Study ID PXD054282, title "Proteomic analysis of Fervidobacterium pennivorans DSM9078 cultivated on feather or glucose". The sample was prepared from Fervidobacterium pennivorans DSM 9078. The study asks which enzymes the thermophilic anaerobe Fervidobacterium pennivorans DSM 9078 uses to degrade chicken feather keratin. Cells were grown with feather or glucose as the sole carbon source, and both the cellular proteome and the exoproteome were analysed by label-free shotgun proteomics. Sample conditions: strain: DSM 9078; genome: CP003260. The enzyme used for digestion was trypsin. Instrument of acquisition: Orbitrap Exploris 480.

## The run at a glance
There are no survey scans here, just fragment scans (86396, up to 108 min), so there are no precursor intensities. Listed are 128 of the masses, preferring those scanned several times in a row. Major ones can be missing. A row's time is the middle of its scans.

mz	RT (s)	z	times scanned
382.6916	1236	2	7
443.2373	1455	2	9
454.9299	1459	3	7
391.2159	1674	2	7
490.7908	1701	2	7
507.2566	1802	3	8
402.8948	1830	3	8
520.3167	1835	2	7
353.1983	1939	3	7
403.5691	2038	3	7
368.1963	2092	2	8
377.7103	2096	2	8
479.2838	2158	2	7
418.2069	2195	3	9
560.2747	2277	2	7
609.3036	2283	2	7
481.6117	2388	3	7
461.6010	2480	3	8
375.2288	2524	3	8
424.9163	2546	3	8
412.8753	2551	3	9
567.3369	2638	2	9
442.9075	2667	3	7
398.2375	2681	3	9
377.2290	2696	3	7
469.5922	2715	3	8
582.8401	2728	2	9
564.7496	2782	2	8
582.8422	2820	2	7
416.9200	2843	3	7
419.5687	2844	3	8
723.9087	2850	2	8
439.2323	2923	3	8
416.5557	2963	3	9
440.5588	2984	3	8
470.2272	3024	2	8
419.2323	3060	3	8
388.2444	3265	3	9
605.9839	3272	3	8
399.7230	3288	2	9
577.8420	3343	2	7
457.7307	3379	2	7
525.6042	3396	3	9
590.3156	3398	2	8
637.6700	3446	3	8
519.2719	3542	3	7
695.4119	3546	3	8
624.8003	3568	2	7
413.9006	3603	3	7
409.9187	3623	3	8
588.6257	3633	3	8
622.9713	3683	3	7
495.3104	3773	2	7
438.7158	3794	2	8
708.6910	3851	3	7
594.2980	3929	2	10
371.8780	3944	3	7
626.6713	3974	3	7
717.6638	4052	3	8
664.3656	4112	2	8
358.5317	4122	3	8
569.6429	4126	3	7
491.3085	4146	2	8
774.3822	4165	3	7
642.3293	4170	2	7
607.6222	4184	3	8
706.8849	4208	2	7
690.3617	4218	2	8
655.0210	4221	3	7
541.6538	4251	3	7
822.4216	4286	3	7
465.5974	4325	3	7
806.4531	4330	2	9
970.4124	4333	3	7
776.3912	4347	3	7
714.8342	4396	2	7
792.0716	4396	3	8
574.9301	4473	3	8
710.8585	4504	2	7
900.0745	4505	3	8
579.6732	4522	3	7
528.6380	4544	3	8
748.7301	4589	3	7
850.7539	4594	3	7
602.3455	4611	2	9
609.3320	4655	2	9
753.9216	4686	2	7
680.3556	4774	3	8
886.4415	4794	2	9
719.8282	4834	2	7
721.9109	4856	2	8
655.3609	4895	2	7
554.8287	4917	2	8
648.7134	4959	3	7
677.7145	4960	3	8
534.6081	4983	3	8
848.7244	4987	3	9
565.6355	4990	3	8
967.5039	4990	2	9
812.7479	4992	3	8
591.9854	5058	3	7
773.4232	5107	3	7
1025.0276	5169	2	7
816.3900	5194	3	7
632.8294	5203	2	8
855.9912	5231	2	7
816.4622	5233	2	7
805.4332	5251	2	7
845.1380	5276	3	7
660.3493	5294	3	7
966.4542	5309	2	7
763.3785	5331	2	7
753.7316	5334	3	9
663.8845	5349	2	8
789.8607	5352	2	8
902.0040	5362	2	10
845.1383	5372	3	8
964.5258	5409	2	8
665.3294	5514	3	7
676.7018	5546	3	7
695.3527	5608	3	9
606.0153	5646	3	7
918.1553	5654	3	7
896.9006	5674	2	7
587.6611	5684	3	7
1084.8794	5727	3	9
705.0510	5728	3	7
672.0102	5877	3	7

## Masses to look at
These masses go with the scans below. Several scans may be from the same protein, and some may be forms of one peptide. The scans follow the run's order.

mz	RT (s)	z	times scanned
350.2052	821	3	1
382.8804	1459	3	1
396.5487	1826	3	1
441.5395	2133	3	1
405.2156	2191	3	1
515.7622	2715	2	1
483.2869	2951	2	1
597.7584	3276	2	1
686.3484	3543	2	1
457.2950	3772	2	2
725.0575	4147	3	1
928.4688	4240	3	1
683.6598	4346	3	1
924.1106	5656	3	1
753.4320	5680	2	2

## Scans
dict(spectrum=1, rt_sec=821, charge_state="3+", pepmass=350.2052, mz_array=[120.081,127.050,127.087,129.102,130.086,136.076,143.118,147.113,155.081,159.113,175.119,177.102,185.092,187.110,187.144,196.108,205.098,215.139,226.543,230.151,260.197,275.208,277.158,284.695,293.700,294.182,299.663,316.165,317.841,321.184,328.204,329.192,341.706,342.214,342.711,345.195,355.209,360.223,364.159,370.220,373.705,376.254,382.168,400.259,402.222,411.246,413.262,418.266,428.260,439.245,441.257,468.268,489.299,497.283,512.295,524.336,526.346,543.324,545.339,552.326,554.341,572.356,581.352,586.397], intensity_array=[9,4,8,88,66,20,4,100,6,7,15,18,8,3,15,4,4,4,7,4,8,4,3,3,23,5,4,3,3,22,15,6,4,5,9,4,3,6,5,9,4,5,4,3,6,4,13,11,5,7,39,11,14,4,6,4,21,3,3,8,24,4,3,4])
Possible sequences:
- RPNALHGGVK: 0.99
Source protein: Aldose 1-epimerase (Ferpe_1907, H9UEL3)
Ions assigned:
- 147.11: y1
- 360.22: y4
- 497.28: y5
- 439.25: b4
- 552.33: b5
- 345.20: b6²⁺
- 373.71: b7²⁺
- 402.22: b8²⁺
- 129.10: y1-H2O
- 130.09: y1-NH3
- 342.21: y4-H2O
- 411.25: a4

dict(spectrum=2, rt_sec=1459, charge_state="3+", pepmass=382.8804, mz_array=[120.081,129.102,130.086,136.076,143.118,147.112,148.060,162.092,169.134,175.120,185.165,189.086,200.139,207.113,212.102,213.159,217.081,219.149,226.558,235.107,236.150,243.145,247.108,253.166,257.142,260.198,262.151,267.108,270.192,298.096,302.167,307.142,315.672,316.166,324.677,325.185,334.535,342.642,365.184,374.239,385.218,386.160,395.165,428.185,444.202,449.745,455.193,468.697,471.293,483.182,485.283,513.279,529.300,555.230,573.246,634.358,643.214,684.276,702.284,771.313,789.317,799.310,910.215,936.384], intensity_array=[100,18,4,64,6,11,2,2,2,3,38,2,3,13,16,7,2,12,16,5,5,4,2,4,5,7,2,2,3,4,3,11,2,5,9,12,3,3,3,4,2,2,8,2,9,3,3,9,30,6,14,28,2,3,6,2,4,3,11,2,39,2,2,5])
Possible sequences:
- LRNEYPNLK: 0.99
Source protein: Aldose 1-epimerase (Ferpe_1907, H9UEL3)
Ions assigned:
- 147.11: y1
- 260.20: y2
- 374.24: y3
- 471.29: y4
- 236.15: y4²⁺
- 634.36: y5
- 270.19: b2
- 513.28: b4
- 257.14: b4²⁺
- 129.10: y1-H2O
- 130.09: y1-NH3
- 253.17: b2-NH3
- 485.28: a4
- 325.19: int. PNL
- 136.08: imm(Y)
Probably mixed in: LVFSEEHC(+57.02)K/3 at m/z 383.52, with b2 213.16, y2 307.14, y3 444.20, y4 573.25, y5 702.28, y6 789.32, y7 936.38

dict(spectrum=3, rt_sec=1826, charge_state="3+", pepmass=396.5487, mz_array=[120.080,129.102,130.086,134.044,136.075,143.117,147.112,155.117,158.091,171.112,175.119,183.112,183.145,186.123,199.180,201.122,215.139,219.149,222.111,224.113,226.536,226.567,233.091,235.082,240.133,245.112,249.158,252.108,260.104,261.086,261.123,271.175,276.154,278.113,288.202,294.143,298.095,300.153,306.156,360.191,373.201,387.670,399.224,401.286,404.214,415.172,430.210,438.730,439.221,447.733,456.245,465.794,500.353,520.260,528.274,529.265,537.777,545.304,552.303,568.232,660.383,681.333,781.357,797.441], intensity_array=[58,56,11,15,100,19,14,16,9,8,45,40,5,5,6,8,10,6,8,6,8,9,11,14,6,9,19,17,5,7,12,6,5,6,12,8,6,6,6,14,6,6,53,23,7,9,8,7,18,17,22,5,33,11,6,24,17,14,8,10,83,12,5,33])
Possible sequences:
- IYNHC(+57.02)VLIR: 0.99
Source protein: Aldose 1-epimerase (Ferpe_1907, H9UEL3)
Ions assigned:
- 175.12: y1
- 288.20: y2
- 401.29: y3
- 500.35: y4
- 660.38: y5
- 797.44: y6
- 399.22: y6²⁺
- 456.25: y7²⁺
- 537.78: y8²⁺
- 158.09: y1-NH3
- 271.18: y2-NH3
- 447.73: y7-NH3²⁺
- 529.27: y8-NH3²⁺
- 249.16: a2
- 224.11: int. NH-CO
- 252.11: int. NH
- 260.10: int. C(+57.02)V
- 278.11: int. YN
- 298.10: int. HC(+57.02)
- 415.17: int. YNH
- 136.08: imm(Y)

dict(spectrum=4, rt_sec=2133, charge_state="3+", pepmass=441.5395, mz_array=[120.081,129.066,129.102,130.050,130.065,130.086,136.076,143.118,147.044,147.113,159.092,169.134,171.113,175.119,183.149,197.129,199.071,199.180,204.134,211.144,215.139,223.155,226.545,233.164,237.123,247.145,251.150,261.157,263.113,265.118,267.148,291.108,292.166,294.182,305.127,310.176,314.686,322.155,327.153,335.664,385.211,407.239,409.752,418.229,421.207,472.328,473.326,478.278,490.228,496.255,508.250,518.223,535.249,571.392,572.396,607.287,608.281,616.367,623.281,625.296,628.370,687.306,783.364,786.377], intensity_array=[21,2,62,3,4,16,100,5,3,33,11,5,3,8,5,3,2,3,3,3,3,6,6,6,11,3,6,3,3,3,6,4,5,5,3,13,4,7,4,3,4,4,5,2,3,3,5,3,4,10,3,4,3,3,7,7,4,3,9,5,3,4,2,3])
Possible sequences:
- YKENYEWYK: 0.99
Source protein: NADH:ubiquinone oxidoreductase 20 kD subunit family protein (Ferpe_2013, H9UEW7)
Ions assigned:
- 147.11: y1
- 310.18: y2
- 496.26: y3
- 625.30: y4
- 292.17: b2
- 421.21: b3
- 535.25: b4
- 129.10: y1-H2O
- 130.09: y1-NH3
- 607.29: y4-H2O
- 518.22: b4-NH3
- 136.08: imm(Y)
- 159.09: imm(W)

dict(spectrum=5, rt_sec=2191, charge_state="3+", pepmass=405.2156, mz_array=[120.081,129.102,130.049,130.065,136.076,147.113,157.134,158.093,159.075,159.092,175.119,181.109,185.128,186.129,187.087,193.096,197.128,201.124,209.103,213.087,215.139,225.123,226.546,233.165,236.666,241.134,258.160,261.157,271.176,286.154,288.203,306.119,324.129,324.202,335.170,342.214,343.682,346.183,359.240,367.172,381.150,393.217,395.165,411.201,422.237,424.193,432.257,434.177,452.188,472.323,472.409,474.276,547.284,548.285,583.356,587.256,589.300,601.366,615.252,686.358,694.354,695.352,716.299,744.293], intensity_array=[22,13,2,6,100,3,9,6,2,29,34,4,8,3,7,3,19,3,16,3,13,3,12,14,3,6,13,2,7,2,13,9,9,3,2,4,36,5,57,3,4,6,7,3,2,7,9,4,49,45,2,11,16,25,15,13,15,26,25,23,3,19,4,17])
Possible sequences:
- ELWVPDKNGR: 0.99
Source protein: Aldose 1-epimerase (Ferpe_1907, H9UEL3)
Ions assigned:
- 175.12: y1
- 346.18: y3
- 474.28: y4
- 589.30: y5
- 686.36: y6
- 343.68: y6²⁺
- 393.22: y7²⁺
- 158.09: y1-NH3
- 286.15: y5-H2O²⁺
- 335.17: y6-NH3²⁺
- 225.12: b2-H2O
- 411.20: b3-H2O
- 215.14: a2
- 159.09: imm(W)
Probably mixed in: HADAGYEIAIR/3 at m/z 405.88, with b2 209.10, y2 288.20, b3 324.13, y3 359.24, b4 395.17, b5 452.19, y4 472.32, y5 601.37, b6 615.25, b7 744.29

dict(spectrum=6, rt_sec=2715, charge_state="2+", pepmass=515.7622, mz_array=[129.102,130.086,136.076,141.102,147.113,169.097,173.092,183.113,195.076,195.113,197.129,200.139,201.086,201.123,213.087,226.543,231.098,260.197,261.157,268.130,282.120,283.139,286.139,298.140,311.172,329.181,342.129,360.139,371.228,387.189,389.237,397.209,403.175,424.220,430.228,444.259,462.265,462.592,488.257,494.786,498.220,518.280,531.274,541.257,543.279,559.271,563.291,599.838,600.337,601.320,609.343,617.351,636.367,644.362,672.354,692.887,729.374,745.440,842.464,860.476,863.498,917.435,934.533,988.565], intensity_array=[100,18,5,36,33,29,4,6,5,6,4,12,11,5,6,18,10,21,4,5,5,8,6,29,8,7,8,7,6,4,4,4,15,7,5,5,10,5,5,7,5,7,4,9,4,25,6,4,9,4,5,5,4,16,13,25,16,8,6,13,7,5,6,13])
Possible sequences:
- LGMGPMATPR: 0.80
Source protein: NADH:ubiquinone oxidoreductase 20 kD subunit family protein (Ferpe_2013, H9UEW7), if the peptide is right
Ions assigned:
- 444.26: y4
- 672.35: y6
- 729.37: y7
- 917.44: y9

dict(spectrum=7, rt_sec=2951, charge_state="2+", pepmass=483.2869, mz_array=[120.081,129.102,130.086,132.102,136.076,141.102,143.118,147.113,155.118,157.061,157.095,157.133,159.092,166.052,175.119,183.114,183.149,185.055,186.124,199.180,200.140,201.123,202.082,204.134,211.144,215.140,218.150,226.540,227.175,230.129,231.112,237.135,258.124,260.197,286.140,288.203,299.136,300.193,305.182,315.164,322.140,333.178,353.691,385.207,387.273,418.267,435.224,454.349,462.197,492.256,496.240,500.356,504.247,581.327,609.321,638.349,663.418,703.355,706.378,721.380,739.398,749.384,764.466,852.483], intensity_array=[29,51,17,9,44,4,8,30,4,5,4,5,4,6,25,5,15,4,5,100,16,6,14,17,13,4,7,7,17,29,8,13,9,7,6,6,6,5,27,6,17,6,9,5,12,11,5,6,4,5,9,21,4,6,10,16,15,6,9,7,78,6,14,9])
Possible sequences:
- LITGYLSAK: 0.99
Source protein: NADH:ubiquinone oxidoreductase 20 kD subunit family protein (Ferpe_2013, H9UEW7)
Ions assigned:
- 147.11: y1
- 218.15: y2
- 305.18: y3
- 418.27: y4
- 581.33: y5
- 638.35: y6
- 739.40: y7
- 852.48: y8
- 227.18: b2
- 129.10: y1-H2O
- 130.09: y1-NH3
- 200.14: y2-H2O
- 201.12: y2-NH3
- 721.38: y7-H2O
- 199.18: a2
- 215.14: int. IT
- 322.14: int. TGY
- 435.22: int. ITGY
- 136.08: imm(Y)

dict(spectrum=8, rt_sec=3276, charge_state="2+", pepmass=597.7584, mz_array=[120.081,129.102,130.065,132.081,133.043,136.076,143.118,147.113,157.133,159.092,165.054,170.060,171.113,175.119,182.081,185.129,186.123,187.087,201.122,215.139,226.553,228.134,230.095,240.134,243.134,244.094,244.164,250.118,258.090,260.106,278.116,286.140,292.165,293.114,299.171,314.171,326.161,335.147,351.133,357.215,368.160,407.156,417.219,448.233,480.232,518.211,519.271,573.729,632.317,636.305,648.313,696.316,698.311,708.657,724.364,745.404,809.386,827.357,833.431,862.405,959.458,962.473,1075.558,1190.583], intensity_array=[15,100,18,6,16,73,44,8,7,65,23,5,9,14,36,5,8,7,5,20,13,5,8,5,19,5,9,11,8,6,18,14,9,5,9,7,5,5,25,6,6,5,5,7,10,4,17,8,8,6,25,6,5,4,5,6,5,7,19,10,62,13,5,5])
Against scan 4, the neutral mass is about 128.09 Da lighter. Shared peaks include scan 4's b2. Moved by the same mass: scan 4's y2 to 182.08 (y1 here), y3 to 368.16 (y2 here).
Possible sequences:
- YKENYEWY: 0.60
Source protein: NADH:ubiquinone oxidoreductase 20 kD subunit family protein (Ferpe_2013, H9UEW7), if the peptide is right
Ions assigned:
- 182.08: y1
- 368.16: y2
- 292.17: b2
- 698.31: b5
- 827.36: b6
- 407.16: int. ENY
- 136.08: imm(Y)
- 159.09: imm(W)

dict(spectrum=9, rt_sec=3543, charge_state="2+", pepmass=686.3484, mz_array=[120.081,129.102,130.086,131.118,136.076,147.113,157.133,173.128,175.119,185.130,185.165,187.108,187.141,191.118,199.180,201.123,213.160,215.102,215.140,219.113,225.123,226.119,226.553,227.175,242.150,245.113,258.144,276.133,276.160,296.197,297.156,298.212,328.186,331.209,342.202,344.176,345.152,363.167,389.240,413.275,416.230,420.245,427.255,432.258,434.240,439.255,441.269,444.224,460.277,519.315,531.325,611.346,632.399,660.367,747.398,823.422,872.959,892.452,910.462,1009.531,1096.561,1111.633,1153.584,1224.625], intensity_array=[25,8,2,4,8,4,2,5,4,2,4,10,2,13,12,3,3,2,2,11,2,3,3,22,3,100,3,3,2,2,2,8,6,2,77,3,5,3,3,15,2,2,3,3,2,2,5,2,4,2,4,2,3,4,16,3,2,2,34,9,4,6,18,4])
Possible sequences:
- FAGSVYSEVTGVR: 0.99
Source protein: Aldose 1-epimerase (Ferpe_1907, H9UEL3)
Ions assigned:
- 175.12: y1
- 331.21: y3
- 432.26: y4
- 531.33: y5
- 660.37: y6
- 747.40: y7
- 910.46: y8
- 1009.53: y9
- 1096.56: y10
- 1153.58: y11
- 1224.63: y12
- 219.11: b2
- 276.13: b3
- 363.17: b4
- 892.45: y8-H2O
- 345.15: b4-H2O
- 444.22: b5-H2O
- 191.12: a2
- 258.14: int. VTG
- 120.08: imm(F)
- 136.08: imm(Y)

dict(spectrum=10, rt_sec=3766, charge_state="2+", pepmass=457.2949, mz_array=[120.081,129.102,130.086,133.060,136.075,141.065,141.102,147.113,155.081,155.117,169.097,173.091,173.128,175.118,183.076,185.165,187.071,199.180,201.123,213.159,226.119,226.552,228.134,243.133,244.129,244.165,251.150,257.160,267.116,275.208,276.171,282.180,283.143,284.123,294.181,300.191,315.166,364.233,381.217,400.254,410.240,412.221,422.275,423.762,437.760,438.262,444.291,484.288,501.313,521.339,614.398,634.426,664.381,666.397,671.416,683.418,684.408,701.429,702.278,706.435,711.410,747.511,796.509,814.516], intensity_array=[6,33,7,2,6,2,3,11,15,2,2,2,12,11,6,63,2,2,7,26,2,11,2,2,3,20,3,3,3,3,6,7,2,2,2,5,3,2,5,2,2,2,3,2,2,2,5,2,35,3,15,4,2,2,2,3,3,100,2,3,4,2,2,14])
Possible sequences:
- VLSLGGIVR: 0.99
Source protein: Aldose 1-epimerase (Ferpe_1907, H9UEL3)
Ions assigned:
- 175.12: y1
- 444.29: y4
- 501.31: y5
- 614.40: y6
- 701.43: y7
- 814.52: y8
- 213.16: b2
- 300.19: b3
- 257.16: y2-NH3
- 484.29: y5-NH3
- 683.42: y7-H2O
- 684.41: y7-NH3
- 796.51: y8-H2O
- 282.18: b3-H2O
- 185.17: a2
- 173.13: int. LS-CO
- 201.12: int. LS
- 228.13: int. LGG
- 315.17: int. SLGG

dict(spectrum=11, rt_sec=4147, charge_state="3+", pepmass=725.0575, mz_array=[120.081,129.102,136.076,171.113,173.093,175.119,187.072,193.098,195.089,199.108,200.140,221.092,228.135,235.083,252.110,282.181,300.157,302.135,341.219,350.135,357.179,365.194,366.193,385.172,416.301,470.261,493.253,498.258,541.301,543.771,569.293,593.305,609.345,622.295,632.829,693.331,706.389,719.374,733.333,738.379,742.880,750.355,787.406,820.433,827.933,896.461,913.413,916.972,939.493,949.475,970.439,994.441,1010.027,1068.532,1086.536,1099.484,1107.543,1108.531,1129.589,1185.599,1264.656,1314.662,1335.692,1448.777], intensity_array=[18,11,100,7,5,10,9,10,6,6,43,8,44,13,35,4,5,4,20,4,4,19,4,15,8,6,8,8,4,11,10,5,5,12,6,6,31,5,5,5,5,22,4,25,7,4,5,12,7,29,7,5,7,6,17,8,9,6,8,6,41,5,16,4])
Possible sequences:
- NLIPTGEIAPVEGTSYDLRK: 0.90
Source protein: Aldose 1-epimerase (Ferpe_1907, H9UEL3)
Ions assigned:
- 416.30: y3
- 939.49: y8
- 1068.53: y9
- 1264.66: y11
- 632.83: y11²⁺
- 1335.69: y12
- 1448.78: y13
- 916.97: y17²⁺
- 228.14: b2
- 341.22: b3
- 129.10: y1-H2O
- 200.14: a2
- 719.37: precursor-NH3³⁺
- 282.18: int. IAP
- 300.16: int. GEI
- 385.17: int. PTGE
- 498.26: int. PTGEI
- 569.29: int. PTGEIA
- 136.08: imm(Y)

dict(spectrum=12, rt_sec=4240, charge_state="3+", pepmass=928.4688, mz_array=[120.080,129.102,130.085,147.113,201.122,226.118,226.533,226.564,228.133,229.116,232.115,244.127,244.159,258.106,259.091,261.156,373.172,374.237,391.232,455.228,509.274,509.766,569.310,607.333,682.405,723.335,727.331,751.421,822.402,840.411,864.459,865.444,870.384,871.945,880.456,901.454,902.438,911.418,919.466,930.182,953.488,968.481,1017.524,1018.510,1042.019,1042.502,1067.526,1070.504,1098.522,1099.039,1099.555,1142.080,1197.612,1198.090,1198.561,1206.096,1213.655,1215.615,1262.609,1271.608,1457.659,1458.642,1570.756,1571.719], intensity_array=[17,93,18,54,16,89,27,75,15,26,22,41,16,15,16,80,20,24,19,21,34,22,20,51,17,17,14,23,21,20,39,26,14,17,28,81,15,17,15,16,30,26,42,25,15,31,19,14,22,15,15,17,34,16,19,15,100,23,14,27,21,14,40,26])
Possible sequences:
- GSVEQSLFGHTQEGIPVHEYTLINK: 0.99
Source protein: Aldose 1-epimerase (Ferpe_1907, H9UEL3)
Ions assigned:
- 147.11: y1
- 261.16: y2
- 374.24: y3
- 751.42: y6
- 1017.52: y8
- 509.27: y8²⁺
- 1213.66: y10
- 607.33: y10²⁺
- 968.48: y17²⁺
- 1042.02: y18²⁺
- 1142.08: y20²⁺
- 880.46: y23³⁺
- 244.13: b3
- 373.17: b4
- 1042.50: b10
- 1271.61: b12
- 1457.66: b14
- 1570.76: b15
- 1098.52: b20²⁺
- 129.10: y1-H2O
- 130.09: y1-NH3
- 1197.61: y21-NH3²⁺
- 226.12: b3-H2O
- 201.12: int. SL
- 228.13: int. IN
- 229.12: int. VE
- 258.11: int. EQ
- 120.08: imm(F)

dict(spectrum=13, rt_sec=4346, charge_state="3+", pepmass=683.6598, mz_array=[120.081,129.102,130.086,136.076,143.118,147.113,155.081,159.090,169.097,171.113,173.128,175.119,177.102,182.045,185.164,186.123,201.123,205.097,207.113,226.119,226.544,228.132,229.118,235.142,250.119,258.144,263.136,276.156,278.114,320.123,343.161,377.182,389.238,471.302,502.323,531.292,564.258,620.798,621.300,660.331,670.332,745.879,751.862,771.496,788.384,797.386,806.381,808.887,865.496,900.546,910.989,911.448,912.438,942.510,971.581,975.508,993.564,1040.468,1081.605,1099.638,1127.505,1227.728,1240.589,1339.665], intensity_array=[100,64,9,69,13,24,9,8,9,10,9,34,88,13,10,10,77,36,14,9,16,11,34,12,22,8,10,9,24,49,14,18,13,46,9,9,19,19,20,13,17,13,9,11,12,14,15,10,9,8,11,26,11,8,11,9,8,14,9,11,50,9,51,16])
Possible sequences:
- GFDINYVLSENHENIER: 0.99
Source protein: Aldose 1-epimerase (Ferpe_1907, H9UEL3)
Ions assigned:
- 175.12: y1
- 531.29: y4
- 660.33: y5
- 797.39: y6
- 1040.47: y8
- 1127.51: y9
- 564.26: y9²⁺
- 1240.59: y10
- 620.80: y10²⁺
- 1339.67: y11
- 670.33: y11²⁺
- 751.86: y12²⁺
- 808.89: y13²⁺
- 205.10: b2
- 320.12: b3
- 177.10: a2
- 173.13: int. LS-CO
- 201.12: int. LS
- 228.13: int. IN
- 229.12: int. DI
- 250.12: int. NY-CO
- 278.11: int. NY
- 343.16: int. DIN
- 377.18: int. NYV
- 120.08: imm(F)
- 136.08: imm(Y)
- 621.30: y10²⁺ iso1

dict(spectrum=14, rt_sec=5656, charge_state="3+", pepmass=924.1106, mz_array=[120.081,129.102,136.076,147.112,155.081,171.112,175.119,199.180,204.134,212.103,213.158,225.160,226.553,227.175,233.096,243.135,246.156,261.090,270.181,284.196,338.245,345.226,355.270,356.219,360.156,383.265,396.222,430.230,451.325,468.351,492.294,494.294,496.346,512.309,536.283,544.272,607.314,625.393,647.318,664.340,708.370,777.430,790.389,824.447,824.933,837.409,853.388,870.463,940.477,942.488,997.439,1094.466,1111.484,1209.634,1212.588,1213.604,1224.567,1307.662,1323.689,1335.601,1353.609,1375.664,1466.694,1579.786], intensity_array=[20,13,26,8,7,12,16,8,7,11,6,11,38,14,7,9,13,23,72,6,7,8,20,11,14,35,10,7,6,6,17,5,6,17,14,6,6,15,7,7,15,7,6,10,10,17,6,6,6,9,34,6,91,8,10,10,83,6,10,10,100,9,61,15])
Possible sequences:
- MEVYTTQPGLQFYTGNYLQGFQGK: 0.90
Source protein: Aldose 1-epimerase (Ferpe_1907, H9UEL3)
Ions assigned:
- 147.11: y1
- 204.13: y2
- 536.28: y5
- 664.34: y6
- 777.43: y7
- 940.48: y8
- 1212.59: y11
- 1375.66: y12
- 261.09: b2
- 360.16: b3
- 853.39: b7
- 129.10: y1-H2O
- 647.32: y6-NH3
- 233.10: a2
- 120.08: imm(F)
- 136.08: imm(Y)
Probably mixed in: IGVLLELNC(+57.02)ETDFVAR/2 at m/z 924.98, with b2 171.11, y1 175.12, y2 246.16, b3 270.18, y3 345.23, b4 383.27, y4 492.29, b5 496.35, b6 625.39, y6 708.37, y7 837.41, y8 997.44, y9 1111.48, y10 1224.57, y11 1353.61, y12 1466.69, y13 1579.79

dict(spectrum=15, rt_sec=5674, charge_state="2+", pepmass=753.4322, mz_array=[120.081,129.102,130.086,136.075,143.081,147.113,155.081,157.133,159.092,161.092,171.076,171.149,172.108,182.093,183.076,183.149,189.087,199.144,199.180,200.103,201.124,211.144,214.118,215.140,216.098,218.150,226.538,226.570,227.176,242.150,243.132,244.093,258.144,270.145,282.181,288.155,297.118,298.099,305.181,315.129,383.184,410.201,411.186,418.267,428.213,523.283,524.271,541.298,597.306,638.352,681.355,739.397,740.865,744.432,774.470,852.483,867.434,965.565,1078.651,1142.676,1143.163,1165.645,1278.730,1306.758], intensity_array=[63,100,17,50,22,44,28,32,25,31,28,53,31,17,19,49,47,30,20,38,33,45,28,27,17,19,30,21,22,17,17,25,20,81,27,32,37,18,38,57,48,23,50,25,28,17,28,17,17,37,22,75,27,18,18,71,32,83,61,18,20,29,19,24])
Relative to scan 7, the neutral mass is about 540.29 Da heavier. Recurring here: scan 7's y1, y2, y3, y4, y6, y7 and y8.
Possible sequences:
- QADILLITGYLSAK: 0.99
Source protein: NADH:ubiquinone oxidoreductase 20 kD subunit family protein (Ferpe_2013, H9UEW7)
Ions assigned:
- 147.11: y1
- 218.15: y2
- 305.18: y3
- 418.27: y4
- 638.35: y6
- 739.40: y7
- 852.48: y8
- 965.57: y9
- 1078.65: y10
- 1306.76: y12
- 200.10: b2
- 315.13: b3
- 428.21: b4
- 541.30: b5
- 129.10: y1-H2O
- 130.09: y1-NH3
- 201.12: y2-NH3
- 288.16: y3-NH3
- 182.09: b2-H2O
- 183.08: b2-NH3
- 297.12: b3-H2O
- 410.20: b4-H2O
- 411.19: b4-NH3
- 523.28: b5-H2O
- 524.27: b5-NH3
- 172.11: a2
- 744.43: precursor-H2O²⁺
- 199.18: int. IL-CO
- 215.14: int. IT
- 227.18: int. IL
- 136.08: imm(Y)

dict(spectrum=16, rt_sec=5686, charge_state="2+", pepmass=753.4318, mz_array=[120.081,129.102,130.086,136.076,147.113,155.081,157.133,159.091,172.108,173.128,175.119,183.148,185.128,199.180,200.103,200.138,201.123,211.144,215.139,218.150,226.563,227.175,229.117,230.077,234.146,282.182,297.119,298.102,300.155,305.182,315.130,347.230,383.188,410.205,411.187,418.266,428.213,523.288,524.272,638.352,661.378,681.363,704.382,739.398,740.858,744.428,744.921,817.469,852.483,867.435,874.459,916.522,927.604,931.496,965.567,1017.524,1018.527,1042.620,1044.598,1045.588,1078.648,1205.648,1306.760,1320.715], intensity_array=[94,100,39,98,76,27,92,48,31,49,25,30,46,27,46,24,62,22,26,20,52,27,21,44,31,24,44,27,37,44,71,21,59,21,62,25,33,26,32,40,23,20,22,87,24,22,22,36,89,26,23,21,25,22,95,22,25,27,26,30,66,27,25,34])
The same precursor as scan 15 and at about the same time. The peaks in common include that scan's y3, y4, y6, y7, y8, y9, y10 and y12.
Possible sequences:
- QADILLITGYLSAK: 0.99
Source protein: NADH:ubiquinone oxidoreductase 20 kD subunit family protein (Ferpe_2013, H9UEW7)
Ions assigned:
- 147.11: y1
- 218.15: y2
- 305.18: y3
- 418.27: y4
- 638.35: y6
- 739.40: y7
- 852.48: y8
- 965.57: y9
- 1078.65: y10
- 1306.76: y12
- 200.10: b2
- 315.13: b3
- 428.21: b4
- 129.10: y1-H2O
- 130.09: y1-NH3
- 200.14: y2-H2O
- 201.12: y2-NH3
- 297.12: b3-H2O
- 298.10: b3-NH3
- 410.21: b4-H2O
- 411.19: b4-NH3
- 523.29: b5-H2O
- 524.27: b5-NH3
- 172.11: a2
- 744.43: precursor-H2O²⁺
- 744.92: precursor-NH3²⁺
- 199.18: int. IL-CO
- 215.14: int. IT
- 227.18: int. IL
- 229.12: int. DI
- 300.16: int. ADI
- 136.08: imm(Y)

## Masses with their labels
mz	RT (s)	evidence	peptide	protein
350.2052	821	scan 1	RPNALHGGVK	Aldose 1-epimerase (H9UEL3)
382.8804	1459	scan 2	LRNEYPNLK	Aldose 1-epimerase (H9UEL3)
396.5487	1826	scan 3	IYNHC(+57.02)VLIR	Aldose 1-epimerase (H9UEL3)
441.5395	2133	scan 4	YKENYEWYK	NADH:ubiquinone oxidoreductase 20 kD subunit family protein (H9UEW7)
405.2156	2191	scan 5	ELWVPDKNGR	Aldose 1-epimerase (H9UEL3)
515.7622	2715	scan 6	LGMGPMATPR (uncertain)	NADH:ubiquinone oxidoreductase 20 kD subunit family protein (H9UEW7), if the peptide is right
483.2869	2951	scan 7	LITGYLSAK	NADH:ubiquinone oxidoreductase 20 kD subunit family protein (H9UEW7)
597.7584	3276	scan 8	YKENYEWY (uncertain)	NADH:ubiquinone oxidoreductase 20 kD subunit family protein (H9UEW7), if the peptide is right
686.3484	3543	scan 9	FAGSVYSEVTGVR	Aldose 1-epimerase (H9UEL3)
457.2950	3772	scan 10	VLSLGGIVR	Aldose 1-epimerase (H9UEL3)
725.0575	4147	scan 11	NLIPTGEIAPVEGTSYDLRK	Aldose 1-epimerase (H9UEL3)
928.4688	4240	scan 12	GSVEQSLFGHTQEGIPVHEYTLINK	Aldose 1-epimerase (H9UEL3)
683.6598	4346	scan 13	GFDINYVLSENHENIER	Aldose 1-epimerase (H9UEL3)
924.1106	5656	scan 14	MEVYTTQPGLQFYTGNYLQGFQGK	Aldose 1-epimerase (H9UEL3)
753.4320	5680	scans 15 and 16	QADILLITGYLSAK	NADH:ubiquinone oxidoreductase 20 kD subunit family protein (H9UEW7)

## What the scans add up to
- Scans 1, 2, 3, 5, 9, 10, 11, 12, 13 and 14: 10 peptides of Aldose 1-epimerase (Ferpe_1907, H9UEL3). These scans cover residues 8-32, 39-57, 112-121, 202-210, 220-239 and 250-312 of its 361 residues.
- Scans 4, 7, 15 and 16: 3 peptides of NADH:ubiquinone oxidoreductase 20 kD subunit family protein (Ferpe_2013, H9UEW7). These scans cover residues 59-72 and 155-163 of its 181 residues. Scans 6 and 8 may belong here too.